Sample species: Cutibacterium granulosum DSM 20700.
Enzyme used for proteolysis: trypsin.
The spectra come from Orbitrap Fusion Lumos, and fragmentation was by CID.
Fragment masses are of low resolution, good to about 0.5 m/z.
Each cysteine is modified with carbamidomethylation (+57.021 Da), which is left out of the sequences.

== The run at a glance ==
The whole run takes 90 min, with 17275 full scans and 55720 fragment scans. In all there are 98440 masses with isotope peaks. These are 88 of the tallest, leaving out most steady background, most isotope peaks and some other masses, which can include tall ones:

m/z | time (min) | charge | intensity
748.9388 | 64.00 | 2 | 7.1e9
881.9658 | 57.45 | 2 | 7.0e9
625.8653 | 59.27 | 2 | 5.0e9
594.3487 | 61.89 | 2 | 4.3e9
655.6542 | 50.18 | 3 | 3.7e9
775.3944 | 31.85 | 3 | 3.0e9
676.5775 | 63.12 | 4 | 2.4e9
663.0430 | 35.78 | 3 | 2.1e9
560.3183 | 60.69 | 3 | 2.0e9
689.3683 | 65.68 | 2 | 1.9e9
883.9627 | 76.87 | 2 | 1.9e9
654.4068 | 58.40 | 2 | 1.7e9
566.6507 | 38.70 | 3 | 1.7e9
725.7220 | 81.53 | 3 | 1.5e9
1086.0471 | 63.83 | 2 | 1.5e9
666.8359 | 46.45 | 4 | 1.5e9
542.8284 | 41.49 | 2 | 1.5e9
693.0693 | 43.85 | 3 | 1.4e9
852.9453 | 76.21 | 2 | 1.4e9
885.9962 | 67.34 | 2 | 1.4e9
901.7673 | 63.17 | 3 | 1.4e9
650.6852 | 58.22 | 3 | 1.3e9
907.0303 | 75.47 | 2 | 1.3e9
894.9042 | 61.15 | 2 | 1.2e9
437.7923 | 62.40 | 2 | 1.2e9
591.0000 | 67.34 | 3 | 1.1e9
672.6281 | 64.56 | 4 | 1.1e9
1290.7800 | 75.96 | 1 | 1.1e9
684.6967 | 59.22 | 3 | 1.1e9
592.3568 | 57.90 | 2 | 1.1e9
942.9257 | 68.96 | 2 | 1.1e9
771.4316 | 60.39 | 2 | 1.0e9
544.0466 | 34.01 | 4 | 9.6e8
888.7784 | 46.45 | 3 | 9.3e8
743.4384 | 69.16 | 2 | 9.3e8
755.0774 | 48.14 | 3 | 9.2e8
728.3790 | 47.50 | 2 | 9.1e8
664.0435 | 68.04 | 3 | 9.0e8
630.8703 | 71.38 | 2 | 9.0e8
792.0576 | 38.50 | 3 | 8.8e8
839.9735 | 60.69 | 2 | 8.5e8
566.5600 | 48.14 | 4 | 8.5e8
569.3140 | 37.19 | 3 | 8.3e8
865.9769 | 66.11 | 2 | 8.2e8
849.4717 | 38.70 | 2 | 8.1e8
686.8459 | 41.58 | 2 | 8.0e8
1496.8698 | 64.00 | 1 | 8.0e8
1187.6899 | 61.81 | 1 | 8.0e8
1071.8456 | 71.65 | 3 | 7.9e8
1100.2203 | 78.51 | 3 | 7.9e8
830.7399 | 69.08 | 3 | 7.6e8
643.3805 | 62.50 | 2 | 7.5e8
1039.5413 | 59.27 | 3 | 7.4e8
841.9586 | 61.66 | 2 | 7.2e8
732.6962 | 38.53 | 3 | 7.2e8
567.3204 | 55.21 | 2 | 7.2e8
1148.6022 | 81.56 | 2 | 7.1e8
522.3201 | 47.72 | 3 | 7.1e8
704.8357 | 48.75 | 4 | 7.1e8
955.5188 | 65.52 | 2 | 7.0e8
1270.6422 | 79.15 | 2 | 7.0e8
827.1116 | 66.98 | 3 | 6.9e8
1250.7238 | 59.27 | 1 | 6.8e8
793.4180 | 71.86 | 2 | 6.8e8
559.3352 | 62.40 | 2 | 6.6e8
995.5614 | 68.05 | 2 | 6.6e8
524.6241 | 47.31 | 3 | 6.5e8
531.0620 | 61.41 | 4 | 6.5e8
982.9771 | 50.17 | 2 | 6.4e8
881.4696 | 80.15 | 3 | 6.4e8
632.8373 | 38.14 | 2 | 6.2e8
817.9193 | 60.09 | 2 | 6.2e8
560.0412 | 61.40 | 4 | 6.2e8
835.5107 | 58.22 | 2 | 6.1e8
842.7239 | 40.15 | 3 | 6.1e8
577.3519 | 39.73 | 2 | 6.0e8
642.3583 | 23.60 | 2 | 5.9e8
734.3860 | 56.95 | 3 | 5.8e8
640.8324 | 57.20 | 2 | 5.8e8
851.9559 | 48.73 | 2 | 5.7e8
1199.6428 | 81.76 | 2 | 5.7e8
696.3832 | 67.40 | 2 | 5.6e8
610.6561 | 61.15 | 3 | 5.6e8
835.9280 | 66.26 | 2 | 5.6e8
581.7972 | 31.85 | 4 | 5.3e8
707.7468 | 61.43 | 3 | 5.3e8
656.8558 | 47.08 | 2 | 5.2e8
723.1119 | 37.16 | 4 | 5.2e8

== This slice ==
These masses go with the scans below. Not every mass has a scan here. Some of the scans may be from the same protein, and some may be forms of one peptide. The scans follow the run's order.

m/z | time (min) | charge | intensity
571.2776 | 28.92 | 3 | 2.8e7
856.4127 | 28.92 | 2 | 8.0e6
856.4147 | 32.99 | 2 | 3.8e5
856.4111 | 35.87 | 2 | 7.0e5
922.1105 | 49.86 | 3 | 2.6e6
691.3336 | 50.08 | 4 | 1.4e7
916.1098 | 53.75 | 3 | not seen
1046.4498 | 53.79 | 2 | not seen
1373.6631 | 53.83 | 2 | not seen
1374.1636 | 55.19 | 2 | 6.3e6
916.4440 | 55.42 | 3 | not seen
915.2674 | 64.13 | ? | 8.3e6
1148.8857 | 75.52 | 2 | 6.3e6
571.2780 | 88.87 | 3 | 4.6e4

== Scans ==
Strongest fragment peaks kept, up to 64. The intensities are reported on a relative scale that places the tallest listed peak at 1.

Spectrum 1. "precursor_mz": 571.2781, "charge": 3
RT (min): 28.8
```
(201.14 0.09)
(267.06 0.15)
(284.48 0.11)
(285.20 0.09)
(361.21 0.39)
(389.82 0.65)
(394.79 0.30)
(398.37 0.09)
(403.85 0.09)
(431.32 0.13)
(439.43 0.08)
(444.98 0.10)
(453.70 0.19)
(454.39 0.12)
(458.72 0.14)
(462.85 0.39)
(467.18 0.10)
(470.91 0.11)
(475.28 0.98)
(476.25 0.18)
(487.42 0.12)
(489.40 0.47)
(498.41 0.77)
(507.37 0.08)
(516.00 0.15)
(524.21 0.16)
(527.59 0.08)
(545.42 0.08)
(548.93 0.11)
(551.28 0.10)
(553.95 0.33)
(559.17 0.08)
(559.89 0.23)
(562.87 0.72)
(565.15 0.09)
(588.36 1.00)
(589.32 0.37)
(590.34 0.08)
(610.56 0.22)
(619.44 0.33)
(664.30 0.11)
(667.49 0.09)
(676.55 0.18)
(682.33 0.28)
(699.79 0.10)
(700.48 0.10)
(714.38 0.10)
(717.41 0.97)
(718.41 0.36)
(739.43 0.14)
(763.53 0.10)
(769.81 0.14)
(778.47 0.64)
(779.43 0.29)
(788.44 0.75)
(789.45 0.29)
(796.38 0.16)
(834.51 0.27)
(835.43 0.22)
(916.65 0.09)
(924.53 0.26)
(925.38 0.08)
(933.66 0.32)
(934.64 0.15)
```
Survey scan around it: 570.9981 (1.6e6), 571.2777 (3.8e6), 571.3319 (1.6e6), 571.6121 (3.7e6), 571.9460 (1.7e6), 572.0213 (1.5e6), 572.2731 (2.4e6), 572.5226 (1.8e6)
Best match: AHSEVGTGGQAEINWR (prob. 99%)
From: Glutamine synthetase (H641_07422, U1F9V5)
Marked peaks:
- 361.21: y2
- 389.82: b9-H2O++
- 394.79: y6++
- 453.70: b10-H2O++
- 462.85: b10++
- 475.28: y3
- 476.25: y3 isotope
- 487.42: y8++
- 489.40: b11-H2O++
- 498.41: b11++
- 516.00: y9++
- 524.21: b5
- 553.95: b12-H2O++
- 562.87: b12++
- 588.36: y4
- 589.32: y4 isotope
- 619.44: b13++
- 664.30: b7-H2O
- 667.49: b14-H2O++
- 676.55: b14++
- 682.33: b7
- 717.41: y5
- 718.41: y5 isotope
- 739.43: b8
- 788.44: y6
- 789.45: y6 isotope
- 796.38: b9
- 924.53: b10
- 925.38: b10 isotope

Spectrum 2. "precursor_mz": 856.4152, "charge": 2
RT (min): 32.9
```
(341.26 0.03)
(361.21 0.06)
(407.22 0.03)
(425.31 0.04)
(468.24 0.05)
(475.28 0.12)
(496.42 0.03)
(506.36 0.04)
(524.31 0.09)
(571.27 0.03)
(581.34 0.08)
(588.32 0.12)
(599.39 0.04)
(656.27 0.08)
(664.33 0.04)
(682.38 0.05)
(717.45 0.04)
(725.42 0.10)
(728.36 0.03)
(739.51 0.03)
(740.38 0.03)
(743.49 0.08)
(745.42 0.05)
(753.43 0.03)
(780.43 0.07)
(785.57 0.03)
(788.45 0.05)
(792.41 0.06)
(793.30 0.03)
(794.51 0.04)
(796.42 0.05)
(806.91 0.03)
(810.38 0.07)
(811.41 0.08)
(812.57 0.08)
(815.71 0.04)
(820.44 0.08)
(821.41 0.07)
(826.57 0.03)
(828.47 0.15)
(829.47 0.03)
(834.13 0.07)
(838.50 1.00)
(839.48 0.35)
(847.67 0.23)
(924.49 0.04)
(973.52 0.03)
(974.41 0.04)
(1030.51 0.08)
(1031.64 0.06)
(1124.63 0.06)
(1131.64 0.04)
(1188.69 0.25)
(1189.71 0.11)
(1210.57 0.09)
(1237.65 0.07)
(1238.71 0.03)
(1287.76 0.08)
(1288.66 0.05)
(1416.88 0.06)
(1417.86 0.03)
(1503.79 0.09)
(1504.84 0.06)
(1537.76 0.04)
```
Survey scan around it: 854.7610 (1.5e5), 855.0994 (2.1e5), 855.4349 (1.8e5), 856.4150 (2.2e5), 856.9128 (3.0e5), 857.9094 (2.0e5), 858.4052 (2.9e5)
Same neutral mass as scan 1, at another charge, but 4 min later. Recurring here: that scan's b8, b9, b10, y2, y3, y4, y5 and y6.
Best match: AHSEVGTGGQAEINWR (prob. 99%)
From: Glutamine synthetase (H641_07422, U1F9V5)
Marked peaks:
- 361.21: y2
- 407.22: b4-H2O
- 425.31: b4
- 475.28: y3
- 496.42: a5
- 506.36: b5-H2O
- 524.31: b5
- 571.27: y4-NH3
- 581.34: b6
- 588.32: y4
- 664.33: b7-H2O
- 682.38: b7
- 717.45: y5
- 739.51: b8
- 743.49: y14-H2O++
- 788.45: y6
- 796.42: b9
- 847.67: prec-H2O++
- 924.49: b10
- 973.52: y8
- 1030.51: y9
- 1031.64: y9 isotope
- 1124.63: b12
- 1131.64: y10
- 1188.69: y11
- 1189.71: y11 isotope
- 1237.65: b13
- 1238.71: b13 isotope
- 1287.76: y12
- 1288.66: y12 isotope
- 1416.88: y13
- 1417.86: y13 isotope
- 1503.79: y14
- 1504.84: y14 isotope
- 1537.76: b15

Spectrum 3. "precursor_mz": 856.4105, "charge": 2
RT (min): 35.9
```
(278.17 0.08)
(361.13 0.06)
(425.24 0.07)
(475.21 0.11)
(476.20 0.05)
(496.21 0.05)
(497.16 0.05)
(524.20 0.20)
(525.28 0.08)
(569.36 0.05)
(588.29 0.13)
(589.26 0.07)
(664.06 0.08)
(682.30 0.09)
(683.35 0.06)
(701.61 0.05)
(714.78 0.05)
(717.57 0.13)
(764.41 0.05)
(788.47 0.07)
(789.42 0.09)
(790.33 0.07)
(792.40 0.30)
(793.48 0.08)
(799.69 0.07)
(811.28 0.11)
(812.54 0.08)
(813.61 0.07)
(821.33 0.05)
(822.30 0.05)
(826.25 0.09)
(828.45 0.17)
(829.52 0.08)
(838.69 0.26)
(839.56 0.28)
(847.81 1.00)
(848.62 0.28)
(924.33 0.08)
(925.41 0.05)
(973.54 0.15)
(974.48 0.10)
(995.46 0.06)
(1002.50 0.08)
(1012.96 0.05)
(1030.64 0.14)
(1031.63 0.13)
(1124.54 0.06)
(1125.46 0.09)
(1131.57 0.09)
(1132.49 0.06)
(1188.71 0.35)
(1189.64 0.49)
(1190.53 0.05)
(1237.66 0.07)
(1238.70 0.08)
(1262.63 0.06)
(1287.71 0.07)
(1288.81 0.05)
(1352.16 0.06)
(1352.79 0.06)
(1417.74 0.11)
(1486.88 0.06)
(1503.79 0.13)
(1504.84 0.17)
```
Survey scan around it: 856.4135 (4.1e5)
The same neutral mass as scan 1, in a different charge state, but 7 min later. Shared peaks include that scan's b5, b7, b10, y2, y3, y4, y5 and y6.
Best match: AHSEVGTGGQAEINWR (prob. 99%)
From: Glutamine synthetase (H641_07422, U1F9V5)
Marked peaks:
- 278.17: b3-H2O
- 361.13: y2
- 425.24: b4
- 475.21: y3
- 496.21: a5
- 524.20: b5
- 525.28: b5 isotope
- 588.29: y4
- 682.30: b7
- 717.57: y5
- 788.47: y6
- 847.81: prec-H2O++
- 924.33: b10
- 925.41: b10 isotope
- 973.54: y8
- 974.48: y8 isotope
- 995.46: b11
- 1030.64: y9
- 1124.54: b12
- 1131.57: y10
- 1132.49: y10 isotope
- 1188.71: y11
- 1237.66: b13
- 1287.71: y12
- 1288.81: y12 isotope
- 1503.79: y14

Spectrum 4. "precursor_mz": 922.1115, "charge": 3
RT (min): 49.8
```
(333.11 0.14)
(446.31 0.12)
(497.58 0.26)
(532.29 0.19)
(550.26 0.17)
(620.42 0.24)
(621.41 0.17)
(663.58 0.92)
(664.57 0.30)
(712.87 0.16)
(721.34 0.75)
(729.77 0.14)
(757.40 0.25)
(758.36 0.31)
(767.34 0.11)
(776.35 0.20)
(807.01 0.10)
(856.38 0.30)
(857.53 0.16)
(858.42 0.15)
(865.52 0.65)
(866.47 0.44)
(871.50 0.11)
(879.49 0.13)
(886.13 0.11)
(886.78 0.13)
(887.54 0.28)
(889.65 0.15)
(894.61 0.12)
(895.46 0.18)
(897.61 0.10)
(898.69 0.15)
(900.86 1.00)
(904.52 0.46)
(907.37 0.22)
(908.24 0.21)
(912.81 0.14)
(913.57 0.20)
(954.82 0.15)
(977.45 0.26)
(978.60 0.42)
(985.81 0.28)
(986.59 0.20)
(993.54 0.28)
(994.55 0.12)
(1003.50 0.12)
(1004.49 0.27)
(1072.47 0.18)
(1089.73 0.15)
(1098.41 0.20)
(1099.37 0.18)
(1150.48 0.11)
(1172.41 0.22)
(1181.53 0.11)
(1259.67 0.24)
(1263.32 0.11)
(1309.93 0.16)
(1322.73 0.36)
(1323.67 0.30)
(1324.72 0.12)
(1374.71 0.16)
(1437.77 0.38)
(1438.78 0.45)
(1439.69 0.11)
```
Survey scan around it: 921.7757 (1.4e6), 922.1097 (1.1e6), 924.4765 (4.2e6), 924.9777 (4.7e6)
Best match: TATFM(+15.99)PKPIFGDN(+0.98)GSGMHVHSSLWK isolated at M+2 (prob. 90%)
From: Glutamine synthetase (H641_07422, U1F9V5)
Marked peaks:
- 333.11: y2 or b6++
- 446.31: y3
- 550.26: b5-H2O
- 620.42: y5
- 663.58: y12++
- 721.34: y13++
- 757.40: y6
- 807.01: y15++
- 856.38: y7
- 857.53: y7 isotope
- 985.81: y18++
- 993.54: y8
- 994.55: y8 isotope
- 1003.50: b9 or b19++
- 1098.41: y20++
- 1181.53: y10
- 1322.73: b12
- 1323.67: b12 isotope
- 1437.77: b13

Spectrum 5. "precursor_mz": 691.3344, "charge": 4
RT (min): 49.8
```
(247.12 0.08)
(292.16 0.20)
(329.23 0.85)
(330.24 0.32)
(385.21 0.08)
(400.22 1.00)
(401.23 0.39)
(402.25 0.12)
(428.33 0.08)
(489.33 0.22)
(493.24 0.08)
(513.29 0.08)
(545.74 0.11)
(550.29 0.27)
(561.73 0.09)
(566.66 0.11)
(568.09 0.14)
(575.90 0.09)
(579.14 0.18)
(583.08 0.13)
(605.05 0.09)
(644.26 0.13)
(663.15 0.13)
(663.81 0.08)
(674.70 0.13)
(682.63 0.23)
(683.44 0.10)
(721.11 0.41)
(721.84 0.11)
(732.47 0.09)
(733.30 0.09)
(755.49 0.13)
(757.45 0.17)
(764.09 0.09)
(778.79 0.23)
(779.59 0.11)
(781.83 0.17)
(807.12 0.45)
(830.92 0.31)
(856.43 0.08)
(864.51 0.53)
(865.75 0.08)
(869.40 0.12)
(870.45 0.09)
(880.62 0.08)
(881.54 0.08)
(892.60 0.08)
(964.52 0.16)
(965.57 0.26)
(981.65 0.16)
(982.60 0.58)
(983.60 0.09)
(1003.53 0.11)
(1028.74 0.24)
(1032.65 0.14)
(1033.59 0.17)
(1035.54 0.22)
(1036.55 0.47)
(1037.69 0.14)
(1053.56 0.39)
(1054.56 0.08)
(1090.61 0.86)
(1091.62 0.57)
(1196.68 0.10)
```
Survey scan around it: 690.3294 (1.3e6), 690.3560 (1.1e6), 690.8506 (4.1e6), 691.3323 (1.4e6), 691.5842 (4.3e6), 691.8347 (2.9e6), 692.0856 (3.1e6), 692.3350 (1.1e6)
Best match: TATFM(+15.99)PKPIFGDN(+0.98)GSGMHVHSSLWK (prob. 80%)
From: Glutamine synthetase (H641_07422, U1F9V5), if the peptide is right
Marked peaks:
- 428.33: y3-H2O
- 550.29: b5-H2O
- 568.09: b5
- 575.90: b10++
- 721.11: y13++
- 732.47: y20+++
- 757.45: y6
- 778.79: y14++
- 807.12: y15++
- 856.43: y7
- 864.51: y23+++
- 880.62: y16++
- 1003.53: b9 or b19++

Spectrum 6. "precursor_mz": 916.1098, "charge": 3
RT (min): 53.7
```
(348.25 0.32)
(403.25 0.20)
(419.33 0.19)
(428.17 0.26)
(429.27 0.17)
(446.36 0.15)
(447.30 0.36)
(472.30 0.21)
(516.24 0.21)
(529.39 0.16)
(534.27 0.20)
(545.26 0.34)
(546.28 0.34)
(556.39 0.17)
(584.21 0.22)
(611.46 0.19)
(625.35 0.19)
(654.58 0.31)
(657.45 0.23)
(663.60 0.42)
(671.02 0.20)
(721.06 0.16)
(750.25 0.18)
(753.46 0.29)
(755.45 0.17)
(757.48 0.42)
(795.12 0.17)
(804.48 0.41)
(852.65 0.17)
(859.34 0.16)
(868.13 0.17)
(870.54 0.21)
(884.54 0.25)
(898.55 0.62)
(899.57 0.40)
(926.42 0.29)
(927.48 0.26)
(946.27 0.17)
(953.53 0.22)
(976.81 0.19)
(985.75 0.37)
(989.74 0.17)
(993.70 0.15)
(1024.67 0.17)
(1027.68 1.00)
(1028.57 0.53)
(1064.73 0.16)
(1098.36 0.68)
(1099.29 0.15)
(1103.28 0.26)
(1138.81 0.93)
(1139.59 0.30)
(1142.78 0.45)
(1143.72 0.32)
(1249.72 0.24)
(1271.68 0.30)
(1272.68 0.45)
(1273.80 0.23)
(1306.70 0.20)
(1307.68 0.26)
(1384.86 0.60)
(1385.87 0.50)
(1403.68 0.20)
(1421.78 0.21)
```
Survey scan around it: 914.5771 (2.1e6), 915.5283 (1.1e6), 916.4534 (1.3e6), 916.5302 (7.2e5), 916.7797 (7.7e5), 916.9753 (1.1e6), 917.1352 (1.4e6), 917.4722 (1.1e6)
Best match: TATFMPKPIFGDN(+0.98)GSGMHVHSSLWK (prob. 80%)
From: Glutamine synthetase (H641_07422, U1F9V5), if the peptide is right
Marked peaks:
- 403.25: b4-H2O
- 428.17: y3-H2O
- 446.36: y3
- 516.24: y4-NH3
- 534.27: b5-H2O
- 657.45: y18+++
- 663.60: y12++
- 721.06: y13++
- 757.48: y6
- 946.27: b18++
- 985.75: y18++
- 993.70: y8
- 1098.36: y20++
- 1306.70: b12
- 1403.68: b13-H2O
- 1421.78: b13

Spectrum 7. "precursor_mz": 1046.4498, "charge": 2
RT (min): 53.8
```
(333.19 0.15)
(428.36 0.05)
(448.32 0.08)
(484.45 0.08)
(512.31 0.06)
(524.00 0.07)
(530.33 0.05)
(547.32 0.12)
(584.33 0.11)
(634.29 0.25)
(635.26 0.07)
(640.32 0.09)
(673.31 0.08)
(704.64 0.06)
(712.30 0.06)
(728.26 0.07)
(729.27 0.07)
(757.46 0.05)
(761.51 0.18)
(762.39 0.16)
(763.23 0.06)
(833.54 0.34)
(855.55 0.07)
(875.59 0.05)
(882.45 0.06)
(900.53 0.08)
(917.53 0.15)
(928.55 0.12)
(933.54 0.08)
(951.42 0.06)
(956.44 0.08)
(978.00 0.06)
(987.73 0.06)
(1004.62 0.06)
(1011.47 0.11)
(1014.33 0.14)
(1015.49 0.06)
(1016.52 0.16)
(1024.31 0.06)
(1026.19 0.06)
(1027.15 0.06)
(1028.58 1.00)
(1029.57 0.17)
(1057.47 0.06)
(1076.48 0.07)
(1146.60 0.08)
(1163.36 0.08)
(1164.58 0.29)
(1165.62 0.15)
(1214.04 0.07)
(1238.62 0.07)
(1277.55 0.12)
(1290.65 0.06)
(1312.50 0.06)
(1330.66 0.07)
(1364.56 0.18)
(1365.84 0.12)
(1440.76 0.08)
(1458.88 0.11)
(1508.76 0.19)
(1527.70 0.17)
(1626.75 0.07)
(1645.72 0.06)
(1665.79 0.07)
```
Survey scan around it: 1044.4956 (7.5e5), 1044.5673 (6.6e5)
Best match: ANESYYSIDSEAGAWN(+0.98)TGR (prob. 95%)
From: Glutamine synthetase (H641_07422, U1F9V5)
Marked peaks:
- 333.19: y3
- 448.32: y4
- 547.32: b5-H2O
- 634.29: y5
- 635.26: y5 isotope
- 728.26: b6
- 833.54: y8
- 900.53: a8
- 928.55: b8
- 1146.60: y11-H2O
- 1164.58: y11
- 1165.62: y11 isotope
- 1277.55: y12
- 1312.50: b12-H2O
- 1330.66: b12
- 1364.56: y13
- 1440.76: b14-H2O
- 1458.88: b14
- 1527.70: y14
- 1626.75: b15-H2O

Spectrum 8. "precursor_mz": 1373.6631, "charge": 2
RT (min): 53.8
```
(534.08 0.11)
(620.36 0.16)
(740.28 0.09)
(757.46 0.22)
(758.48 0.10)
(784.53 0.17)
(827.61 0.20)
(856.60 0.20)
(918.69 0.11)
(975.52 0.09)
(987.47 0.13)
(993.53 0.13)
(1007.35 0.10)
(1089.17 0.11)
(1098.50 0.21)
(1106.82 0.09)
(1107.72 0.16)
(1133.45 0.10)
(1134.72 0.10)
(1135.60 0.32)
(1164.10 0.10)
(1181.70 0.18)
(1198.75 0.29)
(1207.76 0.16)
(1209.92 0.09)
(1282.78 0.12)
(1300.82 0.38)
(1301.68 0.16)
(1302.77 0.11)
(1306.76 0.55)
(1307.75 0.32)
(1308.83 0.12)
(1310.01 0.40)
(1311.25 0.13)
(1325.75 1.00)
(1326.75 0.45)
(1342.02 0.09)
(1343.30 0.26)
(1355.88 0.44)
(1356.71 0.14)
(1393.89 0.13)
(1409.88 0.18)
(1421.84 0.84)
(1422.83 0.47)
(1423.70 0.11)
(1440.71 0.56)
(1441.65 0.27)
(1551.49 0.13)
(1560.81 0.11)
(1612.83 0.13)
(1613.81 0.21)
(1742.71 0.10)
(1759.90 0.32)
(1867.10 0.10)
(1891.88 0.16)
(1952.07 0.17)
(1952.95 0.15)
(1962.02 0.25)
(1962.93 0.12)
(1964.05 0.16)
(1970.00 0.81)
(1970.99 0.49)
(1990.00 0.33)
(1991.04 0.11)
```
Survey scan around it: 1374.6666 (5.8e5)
Best match: TATFMPKPIFGDN(+0.98)GSGMHVHSSLWK (prob. 99%)
From: Glutamine synthetase (H641_07422, U1F9V5)
Marked peaks:
- 620.36: y5
- 757.46: y6
- 758.48: y6 isotope
- 856.60: y7
- 975.52: y8-H2O
- 993.53: y8
- 1089.17: y20-H2O++
- 1107.72: b21++ or y9-NH3
- 1134.72: b10
- 1181.70: y10
- 1207.76: b23++
- 1300.82: b24++
- 1306.76: b12
- 1307.75: b12 isotope
- 1325.75: y12
- 1326.75: y12 isotope
- 1421.84: b13
- 1422.83: b13 isotope
- 1440.71: y13
- 1441.65: y13 isotope
- 1612.83: y15
- 1759.90: y16
- 1952.07: y18-H2O
- 1962.02: a19
- 1970.00: y18
- 1970.99: y18 isotope
- 1990.00: b19
- 1991.04: b19 isotope

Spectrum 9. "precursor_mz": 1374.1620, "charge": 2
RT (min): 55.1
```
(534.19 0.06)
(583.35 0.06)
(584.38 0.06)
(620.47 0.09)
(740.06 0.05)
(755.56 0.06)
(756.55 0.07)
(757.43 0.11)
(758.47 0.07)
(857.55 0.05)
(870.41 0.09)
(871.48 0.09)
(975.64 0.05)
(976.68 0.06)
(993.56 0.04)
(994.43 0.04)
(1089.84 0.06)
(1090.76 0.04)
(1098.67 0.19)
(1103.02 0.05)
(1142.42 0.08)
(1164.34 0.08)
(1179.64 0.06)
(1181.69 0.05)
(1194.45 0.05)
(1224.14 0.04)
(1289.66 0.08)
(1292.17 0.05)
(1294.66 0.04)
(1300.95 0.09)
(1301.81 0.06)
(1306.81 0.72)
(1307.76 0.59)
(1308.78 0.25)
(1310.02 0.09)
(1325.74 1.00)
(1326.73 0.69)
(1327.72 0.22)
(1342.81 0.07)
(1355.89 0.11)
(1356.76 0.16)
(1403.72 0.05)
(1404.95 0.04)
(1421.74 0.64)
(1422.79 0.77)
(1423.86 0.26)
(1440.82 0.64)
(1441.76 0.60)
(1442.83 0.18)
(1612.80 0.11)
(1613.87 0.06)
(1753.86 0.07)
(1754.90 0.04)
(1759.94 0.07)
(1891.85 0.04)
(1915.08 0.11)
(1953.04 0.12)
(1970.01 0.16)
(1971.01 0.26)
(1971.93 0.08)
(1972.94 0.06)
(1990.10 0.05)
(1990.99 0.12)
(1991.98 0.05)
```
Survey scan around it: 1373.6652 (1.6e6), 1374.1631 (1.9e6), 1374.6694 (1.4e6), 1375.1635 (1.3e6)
Best match: TATFMPKPIFGDN(+0.98)GSGMHVHSSLWK isolated at M+1 (prob. 70%)
From: Glutamine synthetase (H641_07422, U1F9V5), if the peptide is right
Marked peaks:
- 534.19: b5-H2O
- 620.47: y5
- 740.06: b14++
- 757.43: y6
- 857.55: b8-NH3
- 975.64: y8-H2O
- 993.56: y8
- 1181.69: y10
- 1289.66: b12-NH3
- 1300.95: b24++
- 1306.81: b12
- 1307.76: b12 isotope
- 1325.74: y12
- 1326.73: y12 isotope
- 1403.72: b13-H2O
- 1421.74: b13
- 1422.79: y13-H2O
- 1423.86: y13-H2O isotope
- 1440.82: y13
- 1441.76: y13 isotope
- 1612.80: y15
- 1613.87: y15 isotope
- 1753.86: b17
- 1754.90: b17 isotope
- 1759.94: y16
- 1953.04: y18-NH3
- 1970.01: y18
- 1990.10: b19

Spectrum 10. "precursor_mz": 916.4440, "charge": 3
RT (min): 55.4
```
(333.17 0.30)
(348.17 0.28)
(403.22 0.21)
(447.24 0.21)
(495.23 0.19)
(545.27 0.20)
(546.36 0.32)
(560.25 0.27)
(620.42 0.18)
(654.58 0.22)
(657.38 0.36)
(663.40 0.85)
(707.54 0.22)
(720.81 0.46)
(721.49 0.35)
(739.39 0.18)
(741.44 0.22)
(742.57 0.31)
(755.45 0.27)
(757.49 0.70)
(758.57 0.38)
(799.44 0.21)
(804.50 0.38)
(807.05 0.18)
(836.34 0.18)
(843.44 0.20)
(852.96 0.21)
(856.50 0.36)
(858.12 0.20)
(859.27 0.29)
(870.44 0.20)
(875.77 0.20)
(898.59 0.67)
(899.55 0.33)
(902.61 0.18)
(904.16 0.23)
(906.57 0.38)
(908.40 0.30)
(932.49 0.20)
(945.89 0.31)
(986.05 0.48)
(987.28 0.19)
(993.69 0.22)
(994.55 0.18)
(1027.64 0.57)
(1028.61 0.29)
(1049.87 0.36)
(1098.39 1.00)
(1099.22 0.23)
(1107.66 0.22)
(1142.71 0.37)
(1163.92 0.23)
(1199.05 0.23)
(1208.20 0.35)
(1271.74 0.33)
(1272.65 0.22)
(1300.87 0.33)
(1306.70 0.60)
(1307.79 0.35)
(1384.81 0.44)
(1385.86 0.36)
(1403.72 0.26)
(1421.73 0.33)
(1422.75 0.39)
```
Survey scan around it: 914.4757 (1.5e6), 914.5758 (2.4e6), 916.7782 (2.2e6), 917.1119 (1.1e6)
Best match: TATFMPKPIFGDN(+0.98)GSGMHVHSSLWK isolated at M+1 (prob. 80%)
From: Glutamine synthetase (H641_07422, U1F9V5), if the peptide is right
Marked peaks:
- 333.17: y2
- 403.22: b4-H2O
- 620.42: y5
- 657.38: y18+++
- 663.40: y12++
- 720.81: y13++
- 757.49: y6
- 758.57: y6 isotope
- 807.05: y15++
- 856.50: y7
- 945.89: b18++
- 993.69: y8
- 994.55: y8 isotope
- 1049.87: y19++
- 1098.39: y20++
- 1107.66: b21++ or y9-NH3
- 1163.92: y21++
- 1300.87: b24++
- 1306.70: b12
- 1307.79: b12 isotope
- 1403.72: b13-H2O
- 1421.73: b13

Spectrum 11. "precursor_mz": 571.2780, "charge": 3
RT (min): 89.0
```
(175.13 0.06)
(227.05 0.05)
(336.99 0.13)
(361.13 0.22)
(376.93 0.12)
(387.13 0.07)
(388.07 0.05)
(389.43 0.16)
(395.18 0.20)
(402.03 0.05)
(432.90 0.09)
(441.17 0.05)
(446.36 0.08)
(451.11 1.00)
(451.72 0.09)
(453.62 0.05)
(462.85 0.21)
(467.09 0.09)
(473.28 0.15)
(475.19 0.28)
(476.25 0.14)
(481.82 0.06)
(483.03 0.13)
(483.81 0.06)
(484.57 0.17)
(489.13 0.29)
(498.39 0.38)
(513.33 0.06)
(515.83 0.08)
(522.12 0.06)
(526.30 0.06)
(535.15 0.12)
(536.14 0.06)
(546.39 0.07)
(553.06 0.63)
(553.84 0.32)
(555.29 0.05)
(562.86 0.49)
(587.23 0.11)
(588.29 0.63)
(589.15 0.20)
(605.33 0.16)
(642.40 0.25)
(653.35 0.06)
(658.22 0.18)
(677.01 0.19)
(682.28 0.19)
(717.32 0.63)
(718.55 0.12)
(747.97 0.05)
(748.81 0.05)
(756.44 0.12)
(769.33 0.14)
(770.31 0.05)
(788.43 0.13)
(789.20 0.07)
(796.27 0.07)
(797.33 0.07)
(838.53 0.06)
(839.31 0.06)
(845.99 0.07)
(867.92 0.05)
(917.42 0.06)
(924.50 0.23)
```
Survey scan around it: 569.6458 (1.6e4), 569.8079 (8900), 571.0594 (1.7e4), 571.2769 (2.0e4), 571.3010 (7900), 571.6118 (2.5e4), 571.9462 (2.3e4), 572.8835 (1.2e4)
Same precursor as scan 1, but 60 min later. Shared peaks include scan 1's b11++, b12++, y2, y3, y4, y5, y6 and y9++.
Best match: AHSEVGTGGQAEINWR (prob. 99%)
From: Glutamine synthetase (H641_07422, U1F9V5)
Marked peaks:
- 175.13: y1
- 361.13: y2
- 453.62: b10-H2O++
- 462.85: b10++
- 475.19: y3
- 498.39: b11++
- 515.83: y9++
- 562.86: b12++
- 588.29: y4
- 589.15: y4 isotope
- 682.28: b7
- 717.32: y5
- 769.33: b15++
- 788.43: y6
- 796.27: b9
- 924.50: b10

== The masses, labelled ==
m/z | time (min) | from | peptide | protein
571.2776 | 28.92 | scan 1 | AHSEVGTGGQAEINWR | Glutamine synthetase (U1F9V5)
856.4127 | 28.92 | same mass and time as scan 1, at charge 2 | AHSEVGTGGQAEINWR | Glutamine synthetase (U1F9V5)
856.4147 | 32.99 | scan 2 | AHSEVGTGGQAEINWR | Glutamine synthetase (U1F9V5)
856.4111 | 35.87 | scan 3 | AHSEVGTGGQAEINWR | Glutamine synthetase (U1F9V5)
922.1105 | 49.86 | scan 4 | TATFM(+15.99)PKPIFGDN(+0.98)GSGMHVHSSLWK isolated at M+2 | Glutamine synthetase (U1F9V5)
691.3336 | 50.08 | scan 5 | TATFM(+15.99)PKPIFGDN(+0.98)GSGMHVHSSLWK (uncertain) | Glutamine synthetase (U1F9V5), if the peptide is right
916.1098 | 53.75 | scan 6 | TATFMPKPIFGDN(+0.98)GSGMHVHSSLWK (uncertain) | Glutamine synthetase (U1F9V5), if the peptide is right
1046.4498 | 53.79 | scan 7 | ANESYYSIDSEAGAWN(+0.98)TGR | Glutamine synthetase (U1F9V5)
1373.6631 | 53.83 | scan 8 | TATFMPKPIFGDN(+0.98)GSGMHVHSSLWK | Glutamine synthetase (U1F9V5)
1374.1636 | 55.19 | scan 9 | TATFMPKPIFGDN(+0.98)GSGMHVHSSLWK isolated at M+1 (uncertain) | Glutamine synthetase (U1F9V5), if the peptide is right
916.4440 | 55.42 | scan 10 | TATFMPKPIFGDN(+0.98)GSGMHVHSSLWK isolated at M+1 (uncertain) | Glutamine synthetase (U1F9V5), if the peptide is right
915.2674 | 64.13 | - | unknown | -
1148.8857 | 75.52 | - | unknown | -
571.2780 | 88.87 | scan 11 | AHSEVGTGGQAEINWR | Glutamine synthetase (U1F9V5)

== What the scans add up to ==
- Scans 1, 2, 3, 4, 7, 8 and 11: 3 peptides of Glutamine synthetase (H641_07422, U1F9V5). These scans cover residues 147-165, 212-227 and 255-279 of its 473 residues. Scans 5, 6, 9 and 10 may belong here too.